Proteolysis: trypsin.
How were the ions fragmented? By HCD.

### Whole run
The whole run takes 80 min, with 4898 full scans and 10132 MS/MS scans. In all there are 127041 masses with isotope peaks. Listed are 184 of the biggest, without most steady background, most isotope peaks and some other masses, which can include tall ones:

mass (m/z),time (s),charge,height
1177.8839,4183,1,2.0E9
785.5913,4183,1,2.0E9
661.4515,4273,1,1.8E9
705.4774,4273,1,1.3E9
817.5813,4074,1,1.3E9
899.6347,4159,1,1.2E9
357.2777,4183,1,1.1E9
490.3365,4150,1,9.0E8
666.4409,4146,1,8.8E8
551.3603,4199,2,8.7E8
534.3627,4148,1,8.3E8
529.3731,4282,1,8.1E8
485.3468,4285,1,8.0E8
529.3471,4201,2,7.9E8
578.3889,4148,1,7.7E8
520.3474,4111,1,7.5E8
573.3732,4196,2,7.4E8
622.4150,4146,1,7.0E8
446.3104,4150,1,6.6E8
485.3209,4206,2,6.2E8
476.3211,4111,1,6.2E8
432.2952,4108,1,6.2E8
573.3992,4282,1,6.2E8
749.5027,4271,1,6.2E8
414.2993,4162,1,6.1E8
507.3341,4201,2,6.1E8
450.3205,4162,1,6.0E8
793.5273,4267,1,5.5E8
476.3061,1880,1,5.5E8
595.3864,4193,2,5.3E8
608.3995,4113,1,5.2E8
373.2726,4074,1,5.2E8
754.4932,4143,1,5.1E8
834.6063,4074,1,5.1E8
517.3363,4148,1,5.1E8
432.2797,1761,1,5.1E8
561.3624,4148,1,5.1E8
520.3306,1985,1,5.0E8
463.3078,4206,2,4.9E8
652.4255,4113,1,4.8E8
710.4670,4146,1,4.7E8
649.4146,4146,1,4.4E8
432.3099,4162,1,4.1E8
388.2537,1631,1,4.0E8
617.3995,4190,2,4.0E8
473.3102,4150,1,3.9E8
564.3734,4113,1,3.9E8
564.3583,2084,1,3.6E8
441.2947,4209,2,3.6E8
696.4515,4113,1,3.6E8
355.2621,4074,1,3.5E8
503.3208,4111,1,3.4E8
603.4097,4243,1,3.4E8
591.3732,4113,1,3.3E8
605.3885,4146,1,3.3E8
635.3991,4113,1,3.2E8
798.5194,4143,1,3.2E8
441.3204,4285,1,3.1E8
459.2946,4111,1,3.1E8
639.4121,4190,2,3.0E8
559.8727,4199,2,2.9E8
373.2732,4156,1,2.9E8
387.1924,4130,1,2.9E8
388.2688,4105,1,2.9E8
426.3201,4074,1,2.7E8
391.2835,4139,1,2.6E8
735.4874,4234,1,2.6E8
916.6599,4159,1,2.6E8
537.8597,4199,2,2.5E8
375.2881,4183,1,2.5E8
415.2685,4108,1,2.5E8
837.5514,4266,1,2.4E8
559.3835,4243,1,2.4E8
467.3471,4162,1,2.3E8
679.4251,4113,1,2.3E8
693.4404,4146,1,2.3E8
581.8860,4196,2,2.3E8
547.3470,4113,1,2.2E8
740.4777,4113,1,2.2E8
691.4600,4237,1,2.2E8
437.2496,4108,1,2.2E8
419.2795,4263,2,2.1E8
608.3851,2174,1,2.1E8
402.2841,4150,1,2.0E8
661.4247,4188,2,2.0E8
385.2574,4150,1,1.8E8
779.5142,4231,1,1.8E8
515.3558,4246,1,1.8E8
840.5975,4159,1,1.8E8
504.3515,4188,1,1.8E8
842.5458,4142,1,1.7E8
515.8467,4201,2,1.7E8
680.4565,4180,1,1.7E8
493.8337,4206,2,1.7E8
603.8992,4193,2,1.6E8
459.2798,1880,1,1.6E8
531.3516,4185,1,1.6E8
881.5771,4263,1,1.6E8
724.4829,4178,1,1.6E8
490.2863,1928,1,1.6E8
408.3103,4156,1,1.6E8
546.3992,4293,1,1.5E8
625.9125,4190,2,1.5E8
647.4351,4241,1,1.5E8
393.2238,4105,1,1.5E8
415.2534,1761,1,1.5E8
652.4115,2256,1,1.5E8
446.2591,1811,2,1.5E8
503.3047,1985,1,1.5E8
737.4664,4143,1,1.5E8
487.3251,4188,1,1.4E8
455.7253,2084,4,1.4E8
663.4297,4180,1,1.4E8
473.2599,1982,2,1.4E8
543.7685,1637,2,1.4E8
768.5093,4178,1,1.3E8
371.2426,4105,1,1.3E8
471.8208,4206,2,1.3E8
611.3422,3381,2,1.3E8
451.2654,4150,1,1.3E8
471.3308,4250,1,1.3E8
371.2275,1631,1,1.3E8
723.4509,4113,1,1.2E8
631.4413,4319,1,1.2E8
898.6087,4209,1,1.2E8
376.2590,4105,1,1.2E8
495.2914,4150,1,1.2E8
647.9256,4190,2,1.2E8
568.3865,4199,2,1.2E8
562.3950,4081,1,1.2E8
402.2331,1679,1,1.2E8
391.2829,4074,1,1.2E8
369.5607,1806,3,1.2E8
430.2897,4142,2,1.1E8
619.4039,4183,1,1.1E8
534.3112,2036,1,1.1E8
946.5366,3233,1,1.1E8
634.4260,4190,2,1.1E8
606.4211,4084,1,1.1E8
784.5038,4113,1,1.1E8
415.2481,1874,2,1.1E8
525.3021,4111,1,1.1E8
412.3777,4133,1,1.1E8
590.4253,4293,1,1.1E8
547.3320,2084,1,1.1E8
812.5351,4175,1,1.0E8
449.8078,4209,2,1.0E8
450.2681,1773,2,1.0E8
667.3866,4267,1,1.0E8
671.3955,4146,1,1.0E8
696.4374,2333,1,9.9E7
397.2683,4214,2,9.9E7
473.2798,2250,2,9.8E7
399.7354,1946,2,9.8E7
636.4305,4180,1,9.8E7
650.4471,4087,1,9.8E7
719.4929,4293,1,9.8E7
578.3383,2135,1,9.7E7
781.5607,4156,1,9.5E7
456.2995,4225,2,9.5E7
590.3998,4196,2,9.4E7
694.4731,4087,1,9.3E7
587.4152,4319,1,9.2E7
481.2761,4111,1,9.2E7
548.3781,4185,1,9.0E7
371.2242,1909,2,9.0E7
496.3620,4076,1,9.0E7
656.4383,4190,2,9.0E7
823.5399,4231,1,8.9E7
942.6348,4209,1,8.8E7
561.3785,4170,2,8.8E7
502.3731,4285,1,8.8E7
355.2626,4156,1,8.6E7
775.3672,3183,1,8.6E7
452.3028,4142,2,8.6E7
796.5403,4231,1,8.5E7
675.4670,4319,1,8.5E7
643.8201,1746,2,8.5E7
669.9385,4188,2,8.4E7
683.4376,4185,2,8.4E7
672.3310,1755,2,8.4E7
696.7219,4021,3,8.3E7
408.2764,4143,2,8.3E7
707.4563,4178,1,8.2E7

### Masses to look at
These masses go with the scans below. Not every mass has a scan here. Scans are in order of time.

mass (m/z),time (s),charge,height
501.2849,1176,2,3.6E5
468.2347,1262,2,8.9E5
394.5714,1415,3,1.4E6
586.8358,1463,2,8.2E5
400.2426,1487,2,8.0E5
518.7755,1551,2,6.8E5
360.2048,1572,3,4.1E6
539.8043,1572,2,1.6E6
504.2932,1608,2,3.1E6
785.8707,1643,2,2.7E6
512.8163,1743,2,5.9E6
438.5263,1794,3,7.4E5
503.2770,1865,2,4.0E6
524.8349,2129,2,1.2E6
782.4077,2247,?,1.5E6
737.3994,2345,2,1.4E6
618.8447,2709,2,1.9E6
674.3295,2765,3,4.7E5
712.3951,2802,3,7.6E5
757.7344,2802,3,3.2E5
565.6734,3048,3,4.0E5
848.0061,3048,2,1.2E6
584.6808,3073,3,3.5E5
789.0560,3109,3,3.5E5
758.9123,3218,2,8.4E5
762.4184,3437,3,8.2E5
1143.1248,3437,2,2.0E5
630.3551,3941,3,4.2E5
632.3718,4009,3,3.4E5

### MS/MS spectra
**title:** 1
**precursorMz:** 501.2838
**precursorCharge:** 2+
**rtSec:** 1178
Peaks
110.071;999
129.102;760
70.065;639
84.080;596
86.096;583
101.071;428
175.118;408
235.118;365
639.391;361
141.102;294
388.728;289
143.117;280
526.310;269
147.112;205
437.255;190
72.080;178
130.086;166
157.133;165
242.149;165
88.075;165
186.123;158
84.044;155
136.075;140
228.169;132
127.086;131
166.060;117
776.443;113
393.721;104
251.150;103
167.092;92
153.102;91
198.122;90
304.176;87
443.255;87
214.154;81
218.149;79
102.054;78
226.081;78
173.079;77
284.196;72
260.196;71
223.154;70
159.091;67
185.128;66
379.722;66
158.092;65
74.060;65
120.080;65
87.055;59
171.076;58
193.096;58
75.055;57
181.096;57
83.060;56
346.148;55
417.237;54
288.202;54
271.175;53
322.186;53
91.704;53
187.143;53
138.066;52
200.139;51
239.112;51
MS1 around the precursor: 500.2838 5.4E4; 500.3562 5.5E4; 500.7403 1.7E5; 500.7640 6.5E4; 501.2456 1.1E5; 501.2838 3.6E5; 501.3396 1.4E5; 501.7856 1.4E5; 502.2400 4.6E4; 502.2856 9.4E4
Proposed peptide: (+57.02)-APHLTHLR (confidence 85%); alternatively anything else (confidence 15%)
Peak identities: 175.118 is y1, 288.202 is y2, 526.310 is y4, 639.391 is y5, 776.443 is y6, 388.728 is y6^2, 437.255 is y7^2, 158.092 is y1-NH3, 271.175 is y2-NH3, 379.722 is y6-H2O^2, 101.071 is a1, 198.122 is a2, 223.154 is internal HL-CO, 235.118 is internal PH, 239.112 is internal TH, 251.150 is internal HL, 70.065 is immonium P, 74.060 is immonium T, 86.096 is immonium L/I, 110.071 is immonium H

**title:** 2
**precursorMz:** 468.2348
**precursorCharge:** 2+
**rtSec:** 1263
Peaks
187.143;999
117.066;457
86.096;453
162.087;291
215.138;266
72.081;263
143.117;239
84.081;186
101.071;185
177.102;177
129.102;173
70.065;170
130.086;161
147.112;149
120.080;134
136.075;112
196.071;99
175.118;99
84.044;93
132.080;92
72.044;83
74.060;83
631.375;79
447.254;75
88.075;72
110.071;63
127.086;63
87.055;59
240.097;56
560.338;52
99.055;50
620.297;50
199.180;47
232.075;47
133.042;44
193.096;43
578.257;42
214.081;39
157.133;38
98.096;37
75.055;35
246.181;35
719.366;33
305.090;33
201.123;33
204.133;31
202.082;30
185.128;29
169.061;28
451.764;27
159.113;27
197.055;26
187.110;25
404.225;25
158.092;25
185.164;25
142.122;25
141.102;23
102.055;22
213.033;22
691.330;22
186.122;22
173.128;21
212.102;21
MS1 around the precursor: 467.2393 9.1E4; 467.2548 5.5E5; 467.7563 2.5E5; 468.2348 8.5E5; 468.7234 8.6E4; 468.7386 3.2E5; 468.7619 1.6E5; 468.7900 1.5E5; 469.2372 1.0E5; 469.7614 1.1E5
Proposed peptide: (+57.02)-SC(+57.02)ALSNVK (confidence 75%); alternatively anything else (confidence 25%)
Peak identities: 147.112 is y1, 246.181 is y2, 447.254 is y4, 560.338 is y5, 631.375 is y6, 305.090 is b2, 129.102 is y1-H2O, 130.086 is y1-NH3, 117.066 is a1, 72.081 is immonium V, 84.081 is immonium K-NH3, 86.096 is immonium L/I, 87.055 is immonium N, 133.042 is immonium C(cam)

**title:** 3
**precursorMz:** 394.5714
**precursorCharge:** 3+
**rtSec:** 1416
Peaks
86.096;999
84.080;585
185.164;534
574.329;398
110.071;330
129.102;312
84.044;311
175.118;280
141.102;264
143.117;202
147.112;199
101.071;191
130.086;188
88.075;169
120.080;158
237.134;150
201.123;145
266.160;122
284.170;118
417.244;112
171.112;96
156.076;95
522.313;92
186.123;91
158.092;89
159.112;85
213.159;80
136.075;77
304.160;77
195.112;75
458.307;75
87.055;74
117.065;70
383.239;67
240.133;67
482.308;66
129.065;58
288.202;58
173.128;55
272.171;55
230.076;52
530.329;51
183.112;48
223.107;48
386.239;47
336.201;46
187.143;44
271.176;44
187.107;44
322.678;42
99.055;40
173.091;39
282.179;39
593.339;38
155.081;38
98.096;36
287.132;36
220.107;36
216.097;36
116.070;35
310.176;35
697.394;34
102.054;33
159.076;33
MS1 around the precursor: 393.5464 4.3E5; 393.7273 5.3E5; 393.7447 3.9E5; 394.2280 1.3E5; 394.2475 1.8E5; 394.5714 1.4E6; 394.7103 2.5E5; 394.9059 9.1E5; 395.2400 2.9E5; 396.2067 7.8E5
Proposed peptide: (+57.02)-KLSVSQVVHK (confidence 80%); alternatively K(+57.02)LSVSQVVHK (confidence 5%); alternatively anything else (confidence 15%)
Peak identities for the first candidate: 147.112 is y1, 284.170 is y2, 383.239 is y3, 482.308 is y4, 697.394 is y6, 186.123 is b1, 386.239 is b3, 129.102 is y1-H2O, 130.086 is y1-NH3, 266.160 is y2-H2O, 593.339 is y5-NH3, 282.179 is b2-NH3, 141.102 is b2-H2O^2, 336.201 is internal VVH, 84.044 is immonium Q-NH3, 84.080 is immonium K-NH3, 86.096 is immonium L/I, 101.071 is immonium Q, 110.071 is immonium H

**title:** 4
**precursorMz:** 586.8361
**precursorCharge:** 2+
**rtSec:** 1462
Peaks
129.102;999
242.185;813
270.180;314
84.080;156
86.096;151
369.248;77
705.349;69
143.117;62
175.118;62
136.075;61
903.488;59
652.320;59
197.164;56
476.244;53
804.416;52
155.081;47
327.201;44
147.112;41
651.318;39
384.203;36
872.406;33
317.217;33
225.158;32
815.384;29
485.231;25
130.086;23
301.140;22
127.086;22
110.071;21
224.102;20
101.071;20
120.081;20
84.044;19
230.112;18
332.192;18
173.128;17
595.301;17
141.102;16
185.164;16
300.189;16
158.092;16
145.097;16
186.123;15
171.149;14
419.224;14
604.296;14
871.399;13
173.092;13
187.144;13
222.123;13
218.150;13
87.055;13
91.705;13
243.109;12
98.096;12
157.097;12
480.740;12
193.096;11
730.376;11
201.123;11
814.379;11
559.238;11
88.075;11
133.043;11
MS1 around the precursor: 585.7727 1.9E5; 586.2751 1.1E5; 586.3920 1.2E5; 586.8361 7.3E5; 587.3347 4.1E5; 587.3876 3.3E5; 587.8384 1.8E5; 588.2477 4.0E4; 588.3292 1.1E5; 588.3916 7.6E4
Proposed peptide: (+57.02)-VLVVTQGSNAK (confidence 90%)
Peak identities: 147.112 is y1, 218.150 is y2, 332.192 is y3, 419.224 is y4, 476.244 is y5, 604.296 is y6, 705.349 is y7, 804.416 is y8, 903.488 is y9, 157.097 is b1, 270.180 is b2, 369.248 is b3, 130.086 is y1-NH3, 201.123 is y2-NH3, 230.112 is y5-NH3^2, 129.102 is a1, 242.185 is a2, 300.189 is internal VVT, 84.044 is immonium Q-NH3, 84.080 is immonium K-NH3, 86.096 is immonium L/I, 87.055 is immonium N, 101.071 is immonium Q

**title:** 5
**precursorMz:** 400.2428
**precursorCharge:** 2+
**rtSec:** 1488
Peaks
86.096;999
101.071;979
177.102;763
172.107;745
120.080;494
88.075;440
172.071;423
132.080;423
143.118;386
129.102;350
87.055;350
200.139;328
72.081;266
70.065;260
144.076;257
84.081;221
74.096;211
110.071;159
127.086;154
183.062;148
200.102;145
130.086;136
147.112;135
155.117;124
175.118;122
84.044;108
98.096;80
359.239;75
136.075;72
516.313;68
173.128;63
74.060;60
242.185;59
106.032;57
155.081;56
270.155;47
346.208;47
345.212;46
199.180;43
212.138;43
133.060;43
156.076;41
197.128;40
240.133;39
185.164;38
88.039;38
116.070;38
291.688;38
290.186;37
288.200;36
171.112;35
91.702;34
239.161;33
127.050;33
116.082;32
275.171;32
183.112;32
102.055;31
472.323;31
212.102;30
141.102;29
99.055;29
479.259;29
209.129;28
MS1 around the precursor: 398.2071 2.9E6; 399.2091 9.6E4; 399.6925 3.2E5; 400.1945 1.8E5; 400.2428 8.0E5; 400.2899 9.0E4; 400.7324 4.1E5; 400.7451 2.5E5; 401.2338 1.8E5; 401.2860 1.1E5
Proposed peptide: none found

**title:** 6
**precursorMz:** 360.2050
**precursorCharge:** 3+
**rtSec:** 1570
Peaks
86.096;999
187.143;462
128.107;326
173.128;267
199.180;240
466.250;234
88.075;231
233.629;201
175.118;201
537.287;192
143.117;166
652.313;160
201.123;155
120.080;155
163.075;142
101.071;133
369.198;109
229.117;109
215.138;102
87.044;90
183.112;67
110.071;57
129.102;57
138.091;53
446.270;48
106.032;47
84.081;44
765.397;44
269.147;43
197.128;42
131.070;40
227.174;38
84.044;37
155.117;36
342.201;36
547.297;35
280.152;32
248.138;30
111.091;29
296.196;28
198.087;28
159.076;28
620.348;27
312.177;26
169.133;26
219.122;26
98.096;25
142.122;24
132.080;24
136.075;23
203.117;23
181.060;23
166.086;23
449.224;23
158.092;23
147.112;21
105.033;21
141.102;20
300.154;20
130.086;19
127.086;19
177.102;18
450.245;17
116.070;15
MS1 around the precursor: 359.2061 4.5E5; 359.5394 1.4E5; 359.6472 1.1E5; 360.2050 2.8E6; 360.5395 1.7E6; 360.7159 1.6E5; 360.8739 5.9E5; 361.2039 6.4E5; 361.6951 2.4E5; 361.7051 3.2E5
Proposed peptide: VTIIDAPGHR (confidence 99%)
Peak identities: 175.118 is y1, 312.177 is y2, 369.198 is y3, 466.250 is y4, 233.629 is y4^2, 537.287 is y5, 269.147 is y5^2, 652.313 is y6, 765.397 is y7, 201.123 is b2, 158.092 is y1-NH3, 449.224 is y4-NH3, 183.112 is b2-H2O, 296.196 is b3-H2O, 173.128 is a2, 187.143 is internal TI-CO, 197.128 is internal TI-H2O, 199.180 is internal II-CO, 215.138 is internal TI, 227.174 is internal II, 229.117 is internal ID, 300.154 is internal IDA, 342.201 is internal IID, 86.096 is immonium L/I, 110.071 is immonium H

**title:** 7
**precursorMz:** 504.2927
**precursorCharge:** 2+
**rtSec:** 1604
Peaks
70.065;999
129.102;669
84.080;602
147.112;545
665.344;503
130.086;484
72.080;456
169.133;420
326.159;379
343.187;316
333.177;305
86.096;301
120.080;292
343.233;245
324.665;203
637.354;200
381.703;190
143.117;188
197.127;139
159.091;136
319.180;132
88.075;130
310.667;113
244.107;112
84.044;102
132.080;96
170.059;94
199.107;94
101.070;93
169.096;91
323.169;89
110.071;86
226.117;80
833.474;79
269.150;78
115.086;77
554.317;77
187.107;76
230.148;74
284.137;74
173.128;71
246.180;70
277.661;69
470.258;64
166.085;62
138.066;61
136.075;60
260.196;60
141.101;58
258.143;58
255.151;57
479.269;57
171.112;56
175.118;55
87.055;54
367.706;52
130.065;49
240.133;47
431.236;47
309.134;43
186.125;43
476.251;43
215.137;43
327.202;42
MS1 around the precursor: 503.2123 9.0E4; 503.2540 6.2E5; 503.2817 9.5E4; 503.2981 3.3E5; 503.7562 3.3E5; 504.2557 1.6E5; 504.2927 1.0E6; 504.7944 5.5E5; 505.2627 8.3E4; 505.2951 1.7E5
Proposed peptide: WRPPQPVK (confidence 95%)
Peak identities: 147.112 is y1, 246.180 is y2, 343.233 is y3, 343.187 is b2, 269.150 is b4^2, 665.344 is b5, 333.177 is b5^2, 381.703 is b6^2, 431.236 is b7^2, 129.102 is y1-H2O, 130.086 is y1-NH3, 326.159 is b2-NH3, 324.665 is b5-NH3^2, 637.354 is a5, 169.133 is internal PV-CO, 197.127 is internal PV, 226.117 is internal PQ, 323.169 is internal PPQ, 479.269 is internal RPPQ, 70.065 is immonium P, 72.080 is immonium V, 84.044 is immonium Q-NH3, 84.080 is immonium K-NH3, 101.070 is immonium Q, 159.091 is immonium W

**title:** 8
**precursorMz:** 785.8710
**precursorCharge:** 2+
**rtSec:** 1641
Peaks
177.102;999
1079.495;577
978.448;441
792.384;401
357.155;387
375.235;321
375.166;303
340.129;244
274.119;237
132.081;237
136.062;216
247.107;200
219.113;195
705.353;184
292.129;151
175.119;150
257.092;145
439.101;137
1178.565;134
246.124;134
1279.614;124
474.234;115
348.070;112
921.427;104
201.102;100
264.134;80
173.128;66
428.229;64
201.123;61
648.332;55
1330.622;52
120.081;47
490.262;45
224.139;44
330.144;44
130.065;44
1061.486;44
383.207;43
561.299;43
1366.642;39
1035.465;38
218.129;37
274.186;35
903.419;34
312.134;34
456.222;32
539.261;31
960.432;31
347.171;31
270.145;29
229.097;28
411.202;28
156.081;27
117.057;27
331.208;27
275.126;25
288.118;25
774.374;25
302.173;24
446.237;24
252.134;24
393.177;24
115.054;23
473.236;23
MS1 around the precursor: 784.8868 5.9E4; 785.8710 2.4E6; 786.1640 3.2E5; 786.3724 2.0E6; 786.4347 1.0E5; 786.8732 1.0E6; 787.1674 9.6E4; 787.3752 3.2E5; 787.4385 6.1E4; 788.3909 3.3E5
Proposed peptide: (+57.02)-FSTVTGESGSADTVR (confidence 85%); alternatively anything else (confidence 15%)
Peak identities: 175.119 is y1, 274.186 is y2, 375.235 is y3, 490.262 is y4, 561.299 is y5, 648.332 is y6, 705.353 is y7, 792.384 is y8, 921.427 is y9, 978.448 is y10, 1079.495 is y11, 1178.565 is y12, 1279.614 is y13, 1366.642 is y14, 292.129 is b2, 393.177 is b3, 473.236 is y4-NH3, 774.374 is y8-H2O, 903.419 is y9-H2O, 960.432 is y10-H2O, 1061.486 is y11-H2O, 274.119 is b2-H2O, 375.166 is b3-H2O, 474.234 is b4-H2O, 177.102 is a1, 264.134 is a2, 173.128 is internal TV-CO, 201.123 is internal TV, 288.118 is internal TGE, 302.173 is internal TVT, 120.081 is immonium F

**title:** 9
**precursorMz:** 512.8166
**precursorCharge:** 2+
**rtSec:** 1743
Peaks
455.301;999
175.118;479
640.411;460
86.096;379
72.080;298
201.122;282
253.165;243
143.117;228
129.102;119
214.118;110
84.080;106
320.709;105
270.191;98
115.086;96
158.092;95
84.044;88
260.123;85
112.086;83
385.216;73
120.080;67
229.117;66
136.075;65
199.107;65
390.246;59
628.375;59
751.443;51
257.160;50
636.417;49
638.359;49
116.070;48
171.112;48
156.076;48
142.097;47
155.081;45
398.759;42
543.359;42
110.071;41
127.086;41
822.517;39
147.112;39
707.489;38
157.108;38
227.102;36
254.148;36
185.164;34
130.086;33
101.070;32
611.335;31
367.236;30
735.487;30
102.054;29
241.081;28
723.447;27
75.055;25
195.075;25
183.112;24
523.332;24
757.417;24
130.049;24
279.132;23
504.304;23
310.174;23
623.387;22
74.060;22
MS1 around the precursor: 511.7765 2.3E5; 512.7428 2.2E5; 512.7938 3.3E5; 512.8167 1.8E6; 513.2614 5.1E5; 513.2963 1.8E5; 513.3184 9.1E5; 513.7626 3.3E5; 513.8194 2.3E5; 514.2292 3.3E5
Proposed peptide: DLRPGVIVR (confidence 99%)
Peak identities: 175.118 is y1, 543.359 is y5, 640.411 is y6, 320.709 is y6^2, 398.759 is y7^2, 455.301 is y8^2, 229.117 is b2, 385.216 is b3, 638.359 is b6, 751.443 is b7, 157.108 is y1-H2O, 158.092 is y1-NH3, 257.160 is y2-NH3, 623.387 is y6-NH3, 390.246 is y7-NH3^2, 201.122 is a2, 723.447 is a7, 504.304 is p-NH3^2, 127.086 is internal PG-CO, 155.081 is internal PG, 254.148 is internal PGV, 270.191 is internal LR, 72.080 is immonium V, 86.096 is immonium L/I, 112.086 is immonium R-NH3

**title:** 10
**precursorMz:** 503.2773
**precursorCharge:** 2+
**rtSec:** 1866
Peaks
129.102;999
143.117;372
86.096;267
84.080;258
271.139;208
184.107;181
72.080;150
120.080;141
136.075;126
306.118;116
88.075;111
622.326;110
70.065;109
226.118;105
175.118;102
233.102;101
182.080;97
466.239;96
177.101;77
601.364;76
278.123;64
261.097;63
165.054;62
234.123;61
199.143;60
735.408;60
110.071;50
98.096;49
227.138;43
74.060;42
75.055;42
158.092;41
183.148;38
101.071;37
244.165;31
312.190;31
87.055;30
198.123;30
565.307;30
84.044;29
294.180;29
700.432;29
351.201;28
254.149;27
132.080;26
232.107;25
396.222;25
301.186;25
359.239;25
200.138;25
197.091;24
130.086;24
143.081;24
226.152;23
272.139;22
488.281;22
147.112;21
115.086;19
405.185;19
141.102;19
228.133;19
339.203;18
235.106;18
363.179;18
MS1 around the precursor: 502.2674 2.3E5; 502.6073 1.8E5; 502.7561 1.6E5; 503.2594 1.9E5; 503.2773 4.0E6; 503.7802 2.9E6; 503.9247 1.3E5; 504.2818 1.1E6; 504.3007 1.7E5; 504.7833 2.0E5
Proposed peptide: (+57.02)-VNLGVGAYR (confidence 70%); alternatively anything else (confidence 30%)
Peak identities: 175.118 is y1, 466.239 is y4, 565.307 is y5, 622.326 is y6, 735.408 is y7, 271.139 is b2, 158.092 is y1-NH3, 129.102 is a1, 200.138 is internal NL-CO, 228.133 is internal NL, 235.106 is internal AY, 72.080 is immonium V, 86.096 is immonium L/I, 87.055 is immonium N, 136.075 is immonium Y

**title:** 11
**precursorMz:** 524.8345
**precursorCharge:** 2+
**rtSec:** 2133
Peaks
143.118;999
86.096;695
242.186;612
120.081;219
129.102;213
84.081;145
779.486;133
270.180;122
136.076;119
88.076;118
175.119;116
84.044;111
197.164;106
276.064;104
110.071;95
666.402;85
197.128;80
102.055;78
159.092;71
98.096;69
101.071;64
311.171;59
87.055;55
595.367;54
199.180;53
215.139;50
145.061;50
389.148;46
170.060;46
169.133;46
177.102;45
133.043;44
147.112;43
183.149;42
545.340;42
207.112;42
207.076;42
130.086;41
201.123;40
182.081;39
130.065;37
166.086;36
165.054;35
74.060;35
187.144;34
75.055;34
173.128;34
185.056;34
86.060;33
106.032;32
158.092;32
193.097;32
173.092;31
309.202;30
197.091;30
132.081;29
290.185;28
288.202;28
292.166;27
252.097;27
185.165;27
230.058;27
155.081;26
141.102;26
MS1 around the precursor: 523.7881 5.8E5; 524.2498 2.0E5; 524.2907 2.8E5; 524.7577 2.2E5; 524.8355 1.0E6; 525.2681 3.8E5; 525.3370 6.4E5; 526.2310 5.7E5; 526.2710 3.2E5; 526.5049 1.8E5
Proposed peptide: (+57.02)-LVIAGHLLR (confidence 50%); alternatively anything else (confidence 50%)
Peak identities: 175.119 is y1, 288.202 is y2, 595.367 is y5, 666.402 is y6, 779.486 is y7, 270.180 is b2, 158.092 is y1-NH3, 143.118 is a1, 242.186 is a2, 86.096 is immonium L/I, 110.071 is immonium H

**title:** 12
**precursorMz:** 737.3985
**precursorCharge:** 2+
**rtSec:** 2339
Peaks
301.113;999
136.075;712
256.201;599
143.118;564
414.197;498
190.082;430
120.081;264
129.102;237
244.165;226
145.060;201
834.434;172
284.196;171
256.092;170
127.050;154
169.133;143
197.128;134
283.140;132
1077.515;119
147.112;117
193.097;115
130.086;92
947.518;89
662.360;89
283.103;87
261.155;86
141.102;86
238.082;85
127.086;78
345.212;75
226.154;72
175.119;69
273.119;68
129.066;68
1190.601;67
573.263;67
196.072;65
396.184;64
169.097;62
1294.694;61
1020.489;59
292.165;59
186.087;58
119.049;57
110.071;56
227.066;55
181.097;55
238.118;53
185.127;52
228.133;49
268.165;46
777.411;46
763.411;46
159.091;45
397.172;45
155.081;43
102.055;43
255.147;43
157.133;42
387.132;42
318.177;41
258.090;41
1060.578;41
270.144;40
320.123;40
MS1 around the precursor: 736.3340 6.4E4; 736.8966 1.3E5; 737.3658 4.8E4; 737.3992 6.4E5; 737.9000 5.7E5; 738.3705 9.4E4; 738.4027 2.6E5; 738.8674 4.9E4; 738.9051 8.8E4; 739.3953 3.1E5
Proposed peptide: (+57.02)-DQLLLGPTYATPK (confidence 65%); alternatively D(+57.02)QLLLGPTYATPK (confidence 5%); alternatively anything else (confidence 30%)
Peak identities for the first candidate: 147.112 is y1, 244.165 is y2, 345.212 is y3, 777.411 is y7, 834.434 is y8, 947.518 is y9, 301.113 is b2, 414.197 is b3, 129.102 is y1-H2O, 130.086 is y1-NH3, 226.154 is y2-H2O, 283.103 is b2-H2O, 396.184 is b3-H2O, 397.172 is b3-NH3, 145.060 is a1, 273.119 is a2, 127.086 is internal GP-CO, 155.081 is internal GP, 268.165 is internal LGP, 270.144 is internal ATP, 284.196 is internal LLG, 136.075 is immonium Y

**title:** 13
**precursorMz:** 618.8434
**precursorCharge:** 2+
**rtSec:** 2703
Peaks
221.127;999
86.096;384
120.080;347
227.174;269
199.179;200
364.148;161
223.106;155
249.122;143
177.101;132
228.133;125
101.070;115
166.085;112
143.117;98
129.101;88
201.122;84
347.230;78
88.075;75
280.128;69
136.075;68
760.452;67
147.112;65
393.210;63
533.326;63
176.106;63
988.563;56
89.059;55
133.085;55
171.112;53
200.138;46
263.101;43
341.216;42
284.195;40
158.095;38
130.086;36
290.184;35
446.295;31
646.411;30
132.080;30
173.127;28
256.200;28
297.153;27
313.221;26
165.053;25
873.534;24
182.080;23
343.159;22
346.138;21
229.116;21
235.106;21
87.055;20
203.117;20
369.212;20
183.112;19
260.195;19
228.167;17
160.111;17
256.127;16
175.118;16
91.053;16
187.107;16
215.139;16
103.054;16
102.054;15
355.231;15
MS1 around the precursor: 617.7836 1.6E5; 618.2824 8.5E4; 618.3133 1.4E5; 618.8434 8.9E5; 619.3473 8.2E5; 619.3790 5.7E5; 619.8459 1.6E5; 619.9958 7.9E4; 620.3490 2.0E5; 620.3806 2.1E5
Proposed peptide: TFDINLSVSLK (confidence 99%)
Peak identities: 147.112 is y1, 260.195 is y2, 347.230 is y3, 446.295 is y4, 533.326 is y5, 646.411 is y6, 760.452 is y7, 873.534 is y8, 988.563 is y9, 249.122 is b2, 364.148 is b3, 129.101 is y1-H2O, 130.086 is y1-NH3, 346.138 is b3-H2O, 221.127 is a2, 173.127 is internal LS-CO, 183.112 is internal LS-H2O, 187.107 is internal SV, 200.138 is internal IN-CO, 201.122 is internal LS, 228.133 is internal IN, 229.116 is internal DI, 235.106 is internal FD-CO, 263.101 is internal FD, 341.216 is internal INL, 343.159 is internal DIN, 86.096 is immonium L/I, 87.055 is immonium N, 120.080 is immonium F

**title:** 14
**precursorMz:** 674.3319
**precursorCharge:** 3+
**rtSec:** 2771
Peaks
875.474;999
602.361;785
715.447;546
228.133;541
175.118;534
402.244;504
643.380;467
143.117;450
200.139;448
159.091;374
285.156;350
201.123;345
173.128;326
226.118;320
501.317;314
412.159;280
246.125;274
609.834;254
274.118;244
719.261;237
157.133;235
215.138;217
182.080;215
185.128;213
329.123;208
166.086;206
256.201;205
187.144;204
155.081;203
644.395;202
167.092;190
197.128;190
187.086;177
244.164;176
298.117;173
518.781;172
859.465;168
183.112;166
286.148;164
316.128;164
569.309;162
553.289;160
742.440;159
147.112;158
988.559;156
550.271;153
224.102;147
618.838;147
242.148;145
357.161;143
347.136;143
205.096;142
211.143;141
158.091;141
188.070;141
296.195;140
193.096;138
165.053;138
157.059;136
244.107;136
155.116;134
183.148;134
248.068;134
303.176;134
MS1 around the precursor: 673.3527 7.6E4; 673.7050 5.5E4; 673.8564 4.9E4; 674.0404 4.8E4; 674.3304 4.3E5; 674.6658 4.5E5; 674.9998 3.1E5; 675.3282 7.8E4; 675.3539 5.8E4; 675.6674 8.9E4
Proposed peptide: C(+57.02)SVQEDINSLC(+57.02)LTVVQR (confidence 99%)
Peak identities: 175.118 is y1, 303.176 is y2, 402.244 is y3, 501.317 is y4, 602.361 is y5, 715.447 is y6, 875.474 is y7, 988.559 is y8, 248.068 is b2, 347.136 is b3, 719.261 is b6, 158.091 is y1-NH3, 286.148 is y2-NH3, 329.123 is b3-H2O

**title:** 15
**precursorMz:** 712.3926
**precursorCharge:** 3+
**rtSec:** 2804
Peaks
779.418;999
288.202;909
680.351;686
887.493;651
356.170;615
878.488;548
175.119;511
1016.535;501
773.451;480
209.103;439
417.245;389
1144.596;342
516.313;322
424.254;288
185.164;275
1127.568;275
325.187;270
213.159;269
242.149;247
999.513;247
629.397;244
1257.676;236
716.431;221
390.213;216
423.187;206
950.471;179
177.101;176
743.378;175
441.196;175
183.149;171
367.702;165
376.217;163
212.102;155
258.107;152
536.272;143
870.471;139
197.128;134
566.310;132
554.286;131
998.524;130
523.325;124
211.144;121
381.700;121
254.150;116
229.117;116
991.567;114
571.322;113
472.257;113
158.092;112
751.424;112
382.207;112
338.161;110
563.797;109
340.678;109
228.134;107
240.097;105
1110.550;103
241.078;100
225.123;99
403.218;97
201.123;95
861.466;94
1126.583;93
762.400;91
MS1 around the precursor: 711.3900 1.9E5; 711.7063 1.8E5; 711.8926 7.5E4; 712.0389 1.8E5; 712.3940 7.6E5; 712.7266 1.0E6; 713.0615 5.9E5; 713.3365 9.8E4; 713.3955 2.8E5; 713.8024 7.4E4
Proposed peptide: AHFPINVVIQENGSLVEIR (confidence 99%)
Peak identities: 175.119 is y1, 288.202 is y2, 417.245 is y3, 516.313 is y4, 629.397 is y5, 716.431 is y6, 773.451 is y7, 887.493 is y8, 1016.535 is y9, 1144.596 is y10, 1257.676 is y11, 209.103 is b2, 356.170 is b3, 566.310 is b5, 680.351 is b6, 340.678 is b6^2, 779.418 is b7, 390.213 is b7^2, 878.488 is b8, 991.567 is b9, 158.092 is y1-NH3, 870.471 is y8-NH3, 998.524 is y9-H2O, 999.513 is y9-NH3, 1126.583 is y10-H2O, 1127.568 is y10-NH3, 563.797 is y10-H2O^2, 338.161 is b3-H2O, 381.700 is b7-NH3^2, 861.466 is b8-NH3, 751.424 is a7, 183.149 is internal PI-CO, 185.164 is internal VI-CO, 201.123 is internal SL, 211.144 is internal PI, 213.159 is internal VI, 228.134 is internal IN, 229.117 is internal VE, 240.097 is internal QE-H2O, 242.149 is internal IQ, 258.107 is internal QE, 325.187 is internal PIN, 424.254 is internal PINV, 472.257 is internal FPIN, 523.325 is internal PINVV

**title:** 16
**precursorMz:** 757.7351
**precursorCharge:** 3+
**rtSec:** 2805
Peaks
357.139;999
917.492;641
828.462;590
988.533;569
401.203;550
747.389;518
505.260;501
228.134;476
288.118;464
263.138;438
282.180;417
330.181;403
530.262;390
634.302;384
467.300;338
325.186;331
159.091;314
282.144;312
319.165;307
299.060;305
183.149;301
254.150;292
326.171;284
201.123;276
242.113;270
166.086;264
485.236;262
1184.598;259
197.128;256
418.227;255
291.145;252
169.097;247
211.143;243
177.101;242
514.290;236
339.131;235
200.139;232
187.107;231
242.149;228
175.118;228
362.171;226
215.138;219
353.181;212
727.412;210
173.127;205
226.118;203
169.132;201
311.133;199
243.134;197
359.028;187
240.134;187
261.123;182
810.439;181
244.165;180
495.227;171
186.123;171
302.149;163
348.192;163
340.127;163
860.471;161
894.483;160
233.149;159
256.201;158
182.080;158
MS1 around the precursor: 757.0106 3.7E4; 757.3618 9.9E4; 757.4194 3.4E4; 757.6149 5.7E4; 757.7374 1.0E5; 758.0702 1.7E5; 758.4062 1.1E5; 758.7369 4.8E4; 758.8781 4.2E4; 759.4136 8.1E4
Proposed peptide: (+57.02)-KPALPYTPGSDVAGIIESVGDK (confidence 80%); alternatively K(+57.02)PALPYTPGSDVAGIIESVGDK (confidence 5%)
Peak identities for the first candidate: 319.165 is y3, 418.227 is y4, 505.260 is y5, 634.302 is y6, 747.389 is y7, 860.471 is y8, 917.492 is y9, 988.533 is y10, 186.123 is b1, 467.300 is b4, 727.412 is b6, 828.462 is b7, 1184.598 is b11, 401.203 is y4-NH3, 169.097 is b3-NH3^2, 810.439 is b7-H2O, 228.134 is internal VAG, 242.113 is internal PGS, 242.149 is internal AGI, 282.180 is internal PAL, 357.139 is internal PGSD, 362.171 is internal PYT

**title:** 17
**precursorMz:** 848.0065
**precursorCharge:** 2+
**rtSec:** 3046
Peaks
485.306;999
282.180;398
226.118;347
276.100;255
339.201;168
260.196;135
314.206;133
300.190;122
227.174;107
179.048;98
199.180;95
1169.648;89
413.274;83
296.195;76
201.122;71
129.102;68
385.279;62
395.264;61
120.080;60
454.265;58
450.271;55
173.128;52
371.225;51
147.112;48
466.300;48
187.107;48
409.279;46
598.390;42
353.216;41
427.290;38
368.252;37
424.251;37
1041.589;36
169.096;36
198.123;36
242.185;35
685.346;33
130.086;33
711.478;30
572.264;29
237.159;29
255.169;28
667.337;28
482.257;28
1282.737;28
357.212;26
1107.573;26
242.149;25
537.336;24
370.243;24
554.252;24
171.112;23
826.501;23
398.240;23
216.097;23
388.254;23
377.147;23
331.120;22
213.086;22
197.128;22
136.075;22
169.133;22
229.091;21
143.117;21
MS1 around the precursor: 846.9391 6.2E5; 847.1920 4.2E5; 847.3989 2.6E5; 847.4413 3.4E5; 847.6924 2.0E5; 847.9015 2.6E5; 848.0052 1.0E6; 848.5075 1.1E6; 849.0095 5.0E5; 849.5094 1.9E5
Proposed peptide: VSILIGASQDLIPQLK (confidence 99%)
Peak identities: 147.112 is y1, 260.196 is y2, 388.254 is y3, 485.306 is y4, 598.390 is y5, 711.478 is y6, 826.501 is y7, 1041.589 is y9, 1169.648 is y11, 1282.737 is y12, 187.107 is b2, 300.190 is b3, 413.274 is b4, 129.102 is y1-H2O, 130.086 is y1-NH3, 242.185 is y2-H2O, 370.243 is y3-H2O, 371.225 is y3-NH3, 169.096 is b2-H2O, 282.180 is b3-H2O, 395.264 is b4-H2O, 385.279 is a4, 143.117 is internal IG-CO, 171.112 is internal IG, 173.128 is internal SI-CO, 198.123 is internal PQ-CO, 199.180 is internal IL-CO, 201.122 is internal SI, 216.097 is internal SQ, 226.118 is internal PQ, 227.174 is internal IL, 242.149 is internal QL, 296.195 is internal SIL-H2O, 314.206 is internal SIL, 339.201 is internal IPQ, 427.290 is internal SILI

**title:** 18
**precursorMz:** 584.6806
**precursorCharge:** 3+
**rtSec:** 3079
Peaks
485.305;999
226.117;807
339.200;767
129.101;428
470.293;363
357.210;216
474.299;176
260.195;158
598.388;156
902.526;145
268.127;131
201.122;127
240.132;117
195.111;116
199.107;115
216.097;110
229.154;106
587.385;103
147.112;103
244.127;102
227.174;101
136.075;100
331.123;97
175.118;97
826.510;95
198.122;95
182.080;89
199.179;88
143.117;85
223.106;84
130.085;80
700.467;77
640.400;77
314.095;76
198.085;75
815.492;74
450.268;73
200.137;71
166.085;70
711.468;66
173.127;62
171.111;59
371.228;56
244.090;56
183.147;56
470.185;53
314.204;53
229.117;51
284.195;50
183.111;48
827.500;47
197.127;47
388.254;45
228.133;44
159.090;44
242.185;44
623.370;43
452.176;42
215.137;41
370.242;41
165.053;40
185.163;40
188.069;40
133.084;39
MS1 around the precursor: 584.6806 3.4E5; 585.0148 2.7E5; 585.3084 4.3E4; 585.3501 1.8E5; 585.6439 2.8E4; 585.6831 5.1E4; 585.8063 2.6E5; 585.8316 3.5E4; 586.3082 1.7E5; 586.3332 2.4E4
Relative to scan 17, this peptide measures about 57.02 Da heavier. Shared peaks include that scan's y1, y2, y3, y4, y5 and y6. Shifted by that mass: scan 17's b2 to 244.127, b3 to 357.210, b4 to 470.293.
Proposed peptide: (+57.02)-VSILIGASQDLIPQLK (confidence 75%); alternatively anything else (confidence 25%)
Peak identities: 147.112 is y1, 260.195 is y2, 388.254 is y3, 485.305 is y4, 598.388 is y5, 711.468 is y6, 244.127 is b2, 357.210 is b3, 470.293 is b4, 640.400 is b6, 130.085 is y1-NH3, 242.185 is y2-H2O, 370.242 is y3-H2O, 371.228 is y3-NH3, 226.117 is b2-H2O, 339.200 is b3-H2O, 129.101 is a1, 143.117 is internal IG-CO, 171.111 is internal IG, 173.127 is internal SI-CO, 183.111 is internal SI-H2O, 198.085 is internal SQ-H2O, 199.179 is internal IL-CO, 201.122 is internal SI, 216.097 is internal SQ, 227.174 is internal IL, 229.117 is internal DL, 244.090 is internal QD, 284.195 is internal LIG, 314.204 is internal SIL, 331.123 is internal SQD

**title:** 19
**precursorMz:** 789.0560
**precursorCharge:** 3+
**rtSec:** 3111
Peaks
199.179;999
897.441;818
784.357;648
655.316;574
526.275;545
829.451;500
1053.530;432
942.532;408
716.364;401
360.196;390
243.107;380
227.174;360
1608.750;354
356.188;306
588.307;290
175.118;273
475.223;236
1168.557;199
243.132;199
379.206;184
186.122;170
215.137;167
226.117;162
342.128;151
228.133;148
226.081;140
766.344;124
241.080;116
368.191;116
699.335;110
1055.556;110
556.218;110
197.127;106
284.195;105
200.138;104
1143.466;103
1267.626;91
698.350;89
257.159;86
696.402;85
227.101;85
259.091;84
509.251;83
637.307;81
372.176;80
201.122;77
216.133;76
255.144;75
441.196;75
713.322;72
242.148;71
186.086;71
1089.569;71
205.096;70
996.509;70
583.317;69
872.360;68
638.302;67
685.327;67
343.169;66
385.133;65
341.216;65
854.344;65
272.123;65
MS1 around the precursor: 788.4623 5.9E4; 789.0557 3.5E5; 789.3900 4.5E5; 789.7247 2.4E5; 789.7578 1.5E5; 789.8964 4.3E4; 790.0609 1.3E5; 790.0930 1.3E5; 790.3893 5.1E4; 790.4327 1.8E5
Proposed peptide: LIEEGSKPEDVDGVLEEFGFR (confidence 99%)
Peak identities: 175.118 is y1, 379.206 is y3, 526.275 is y4, 655.316 is y5, 784.357 is y6, 897.441 is y7, 996.509 is y8, 1053.530 is y9, 1168.557 is y10, 1267.626 is y11, 1608.750 is y14, 227.174 is b2, 685.327 is b13^2, 509.251 is y4-NH3, 637.307 is y5-H2O, 766.344 is y6-H2O, 199.179 is a2, 205.096 is internal FG, 215.137 is internal IE-CO, 216.133 is internal SK, 227.101 is internal PE, 241.080 is internal EE-H2O, 243.132 is internal IE, 259.091 is internal EE, 272.123 is internal VDG, 342.128 is internal PED, 372.176 is internal IEE, 441.196 is internal PEDV, 556.218 is internal PEDVD

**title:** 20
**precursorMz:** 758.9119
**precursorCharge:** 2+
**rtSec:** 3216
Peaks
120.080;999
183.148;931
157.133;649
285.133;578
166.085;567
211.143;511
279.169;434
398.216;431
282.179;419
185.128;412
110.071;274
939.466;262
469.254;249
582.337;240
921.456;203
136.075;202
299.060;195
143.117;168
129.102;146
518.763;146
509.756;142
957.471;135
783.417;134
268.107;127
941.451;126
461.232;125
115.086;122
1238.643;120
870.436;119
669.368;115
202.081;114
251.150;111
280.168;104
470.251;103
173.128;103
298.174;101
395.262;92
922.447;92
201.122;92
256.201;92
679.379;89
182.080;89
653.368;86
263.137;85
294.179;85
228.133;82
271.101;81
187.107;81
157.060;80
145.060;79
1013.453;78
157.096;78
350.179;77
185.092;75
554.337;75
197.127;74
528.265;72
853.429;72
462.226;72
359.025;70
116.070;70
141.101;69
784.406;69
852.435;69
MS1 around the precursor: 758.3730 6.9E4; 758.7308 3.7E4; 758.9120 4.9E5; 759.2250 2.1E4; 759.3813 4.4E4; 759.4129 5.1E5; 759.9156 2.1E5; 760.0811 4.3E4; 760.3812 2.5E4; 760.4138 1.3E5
Proposed peptide: FHLALSGGSSPIALF (confidence 99%)
Peak identities: 166.085 is y1, 279.169 is y2, 285.133 is b2, 398.216 is b3, 469.254 is b4, 582.337 is b5, 669.368 is b6, 783.417 is b8, 870.436 is b9, 957.471 is b10, 1238.643 is b13, 852.435 is b9-H2O, 939.466 is b10-H2O, 518.763 is b11-H2O^2, 145.060 is internal SG, 157.096 is internal SP-CO, 157.133 is internal LA-CO, 173.128 is internal LS-CO, 183.148 is internal PI-CO, 185.092 is internal SP, 185.128 is internal LA, 201.122 is internal LS, 202.081 is internal SGG, 211.143 is internal PI, 251.150 is internal HL, 282.179 is internal PIA, 298.174 is internal SPI, 395.262 is internal PIAL, 110.071 is immonium H, 120.080 is immonium F

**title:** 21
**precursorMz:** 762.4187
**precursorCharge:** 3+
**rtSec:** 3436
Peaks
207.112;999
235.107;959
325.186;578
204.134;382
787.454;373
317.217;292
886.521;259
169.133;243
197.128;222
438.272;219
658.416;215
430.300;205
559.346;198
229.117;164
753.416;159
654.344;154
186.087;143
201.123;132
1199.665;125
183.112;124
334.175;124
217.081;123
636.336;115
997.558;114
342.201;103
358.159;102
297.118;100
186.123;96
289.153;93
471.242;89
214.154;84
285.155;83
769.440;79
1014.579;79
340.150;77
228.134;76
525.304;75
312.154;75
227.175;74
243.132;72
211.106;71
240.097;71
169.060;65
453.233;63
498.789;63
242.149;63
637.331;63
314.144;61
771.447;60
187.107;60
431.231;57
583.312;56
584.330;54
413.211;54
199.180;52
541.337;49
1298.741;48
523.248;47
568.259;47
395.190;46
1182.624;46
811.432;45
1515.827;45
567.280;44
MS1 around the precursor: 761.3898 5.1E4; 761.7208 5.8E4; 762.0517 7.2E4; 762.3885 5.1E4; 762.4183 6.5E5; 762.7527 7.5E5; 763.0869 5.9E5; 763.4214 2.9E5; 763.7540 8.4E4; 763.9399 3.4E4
Proposed peptide: AYVPVQLSEVGQQVEVELLGK (confidence 99%)
Peak identities: 204.134 is y2, 317.217 is y3, 430.300 is y4, 559.346 is y5, 658.416 is y6, 787.454 is y7, 886.521 is y8, 1014.579 is y9, 1199.665 is y11, 1298.741 is y12, 235.107 is b2, 334.175 is b3, 431.231 is b4, 771.447 is b7, 186.123 is y2-H2O, 187.107 is y2-NH3, 541.337 is y5-H2O, 769.440 is y7-H2O, 997.558 is y9-NH3, 498.789 is y9-H2O^2, 1182.624 is y11-NH3, 413.211 is b4-H2O, 207.112 is a2, 169.133 is internal VP-CO, 183.112 is internal LS-H2O, 186.087 is internal GQ, 197.128 is internal VP, 199.180 is internal LL-CO, 201.123 is internal LS, 211.106 is internal EV-H2O, 214.154 is internal QL-CO, 217.081 is internal SE, 227.175 is internal LL, 228.134 is internal VQ, 229.117 is internal EV, 242.149 is internal QL, 243.132 is internal EL, 285.155 is internal VGQ, 314.144 is internal GQQ, 325.186 is internal PVQ, 340.150 is internal EVE-H2O, 342.201 is internal VEL, 358.159 is internal EVE, 438.272 is internal PVQL, 471.242 is internal EVEL, 525.304 is internal PVQLS, 654.344 is internal PVQLSE

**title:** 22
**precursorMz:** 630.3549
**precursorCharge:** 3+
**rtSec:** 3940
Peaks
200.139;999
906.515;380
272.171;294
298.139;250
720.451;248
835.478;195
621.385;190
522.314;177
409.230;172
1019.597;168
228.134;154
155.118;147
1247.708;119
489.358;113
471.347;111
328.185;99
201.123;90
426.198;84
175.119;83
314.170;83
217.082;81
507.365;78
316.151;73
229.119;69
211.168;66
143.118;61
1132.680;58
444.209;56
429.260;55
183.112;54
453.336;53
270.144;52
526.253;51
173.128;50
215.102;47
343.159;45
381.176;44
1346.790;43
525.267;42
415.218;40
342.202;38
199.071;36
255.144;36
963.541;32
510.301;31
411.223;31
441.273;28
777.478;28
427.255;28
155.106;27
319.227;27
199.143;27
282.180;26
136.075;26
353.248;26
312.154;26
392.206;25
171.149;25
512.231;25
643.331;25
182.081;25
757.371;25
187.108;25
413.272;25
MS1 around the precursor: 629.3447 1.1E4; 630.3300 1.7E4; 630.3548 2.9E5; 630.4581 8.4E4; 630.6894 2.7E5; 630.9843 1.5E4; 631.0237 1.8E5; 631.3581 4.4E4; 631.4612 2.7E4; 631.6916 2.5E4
Proposed peptide: (+57.02)-GLDTVVDLLADVVLHPR (confidence 70%); alternatively anything else (confidence 30%)
Peak identities: 175.119 is y1, 272.171 is y2, 409.230 is y3, 522.314 is y4, 621.385 is y5, 720.451 is y6, 835.478 is y7, 906.515 is y8, 1019.597 is y9, 510.301 is y9^2, 1132.680 is y10, 1247.708 is y11, 228.134 is b2, 343.159 is b3, 444.209 is b4, 757.371 is b7, 255.144 is y2-NH3, 392.206 is y3-NH3, 426.198 is b4-H2O, 525.267 is b5-H2O, 200.139 is a2, 171.149 is internal VV-CO, 173.128 is internal TV-CO, 183.112 is internal TV-H2O, 187.108 is internal VD-CO, 199.071 is internal DT-H2O, 199.143 is internal VV, 201.123 is internal TV, 215.102 is internal VD, 217.082 is internal DT, 229.119 is internal LD, 298.139 is internal DTV-H2O, 314.170 is internal VVD, 316.151 is internal DTV, 328.185 is internal VDL, 342.202 is internal DLL, 415.218 is internal DTVV, 427.255 is internal VVDL, 441.273 is internal VDLL

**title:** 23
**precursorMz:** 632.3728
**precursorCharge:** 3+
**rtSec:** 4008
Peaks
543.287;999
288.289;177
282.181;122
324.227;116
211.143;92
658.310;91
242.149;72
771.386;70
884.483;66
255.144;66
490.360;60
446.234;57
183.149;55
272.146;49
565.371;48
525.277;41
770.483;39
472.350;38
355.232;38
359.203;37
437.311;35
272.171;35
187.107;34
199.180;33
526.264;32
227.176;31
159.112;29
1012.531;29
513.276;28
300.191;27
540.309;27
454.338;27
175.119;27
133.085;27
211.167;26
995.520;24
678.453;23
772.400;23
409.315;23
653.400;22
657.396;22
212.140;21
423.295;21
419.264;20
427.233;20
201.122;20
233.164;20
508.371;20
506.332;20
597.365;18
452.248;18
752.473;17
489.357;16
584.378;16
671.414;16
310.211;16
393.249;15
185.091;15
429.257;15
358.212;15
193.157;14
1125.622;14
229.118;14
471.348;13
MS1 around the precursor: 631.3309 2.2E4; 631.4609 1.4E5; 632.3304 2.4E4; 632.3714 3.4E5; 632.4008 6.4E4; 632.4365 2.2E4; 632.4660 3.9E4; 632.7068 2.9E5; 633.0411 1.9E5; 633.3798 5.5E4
Proposed peptide: VSLFPLLLQLLDPSSPR (confidence 99%)
Peak identities: 175.119 is y1, 272.171 is y2, 359.203 is y3, 446.234 is y4, 543.287 is y5, 272.146 is y5^2, 658.310 is y6, 884.483 is y8, 1012.531 is y9, 1125.622 is y10, 187.107 is b2, 300.191 is b3, 657.396 is b6, 770.483 is b7, 255.144 is y2-NH3, 525.277 is y5-H2O, 526.264 is y5-NH3, 995.520 is y9-NH3, 282.181 is b3-H2O, 752.473 is b7-H2O, 159.112 is a2, 183.149 is internal PL-CO, 185.091 is internal PS, 199.180 is internal LL-CO, 201.122 is internal SL, 211.143 is internal PL, 227.176 is internal LL, 229.118 is internal LD, 242.149 is internal LQ, 324.227 is internal PLL, 355.232 is internal LLQ, 358.212 is internal LFP, 437.311 is internal PLLL, 565.371 is internal PLLLQ, 678.453 is internal PLLLQL

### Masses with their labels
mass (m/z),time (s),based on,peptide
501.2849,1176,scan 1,(+57.02)-APHLTHLR
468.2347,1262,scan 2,(+57.02)-SC(+57.02)ALSNVK (uncertain)
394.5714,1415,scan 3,(+57.02)-KLSVSQVVHK (site uncertain)
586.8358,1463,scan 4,(+57.02)-VLVVTQGSNAK
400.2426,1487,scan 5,unlabelled
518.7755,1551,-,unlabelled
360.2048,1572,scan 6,VTIIDAPGHR
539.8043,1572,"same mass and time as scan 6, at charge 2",VTIIDAPGHR
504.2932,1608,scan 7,WRPPQPVK
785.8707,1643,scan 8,(+57.02)-FSTVTGESGSADTVR
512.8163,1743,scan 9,DLRPGVIVR
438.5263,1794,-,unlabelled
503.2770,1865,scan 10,(+57.02)-VNLGVGAYR (uncertain)
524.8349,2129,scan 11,(+57.02)-LVIAGHLLR (uncertain)
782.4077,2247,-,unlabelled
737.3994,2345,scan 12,(+57.02)-DQLLLGPTYATPK (uncertain)
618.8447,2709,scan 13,TFDINLSVSLK
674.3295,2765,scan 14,C(+57.02)SVQEDINSLC(+57.02)LTVVQR
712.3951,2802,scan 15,AHFPINVVIQENGSLVEIR
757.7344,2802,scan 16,(+57.02)-KPALPYTPGSDVAGIIESVGDK (site uncertain)
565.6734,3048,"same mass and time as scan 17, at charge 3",VSILIGASQDLIPQLK
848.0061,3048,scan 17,VSILIGASQDLIPQLK
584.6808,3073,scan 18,(+57.02)-VSILIGASQDLIPQLK (uncertain)
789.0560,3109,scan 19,LIEEGSKPEDVDGVLEEFGFR
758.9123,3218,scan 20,FHLALSGGSSPIALF
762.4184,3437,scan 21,AYVPVQLSEVGQQVEVELLGK
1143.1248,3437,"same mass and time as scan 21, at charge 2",AYVPVQLSEVGQQVEVELLGK
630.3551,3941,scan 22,(+57.02)-GLDTVVDLLADVVLHPR (uncertain)
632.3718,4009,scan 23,VSLFPLLLQLLDPSSPR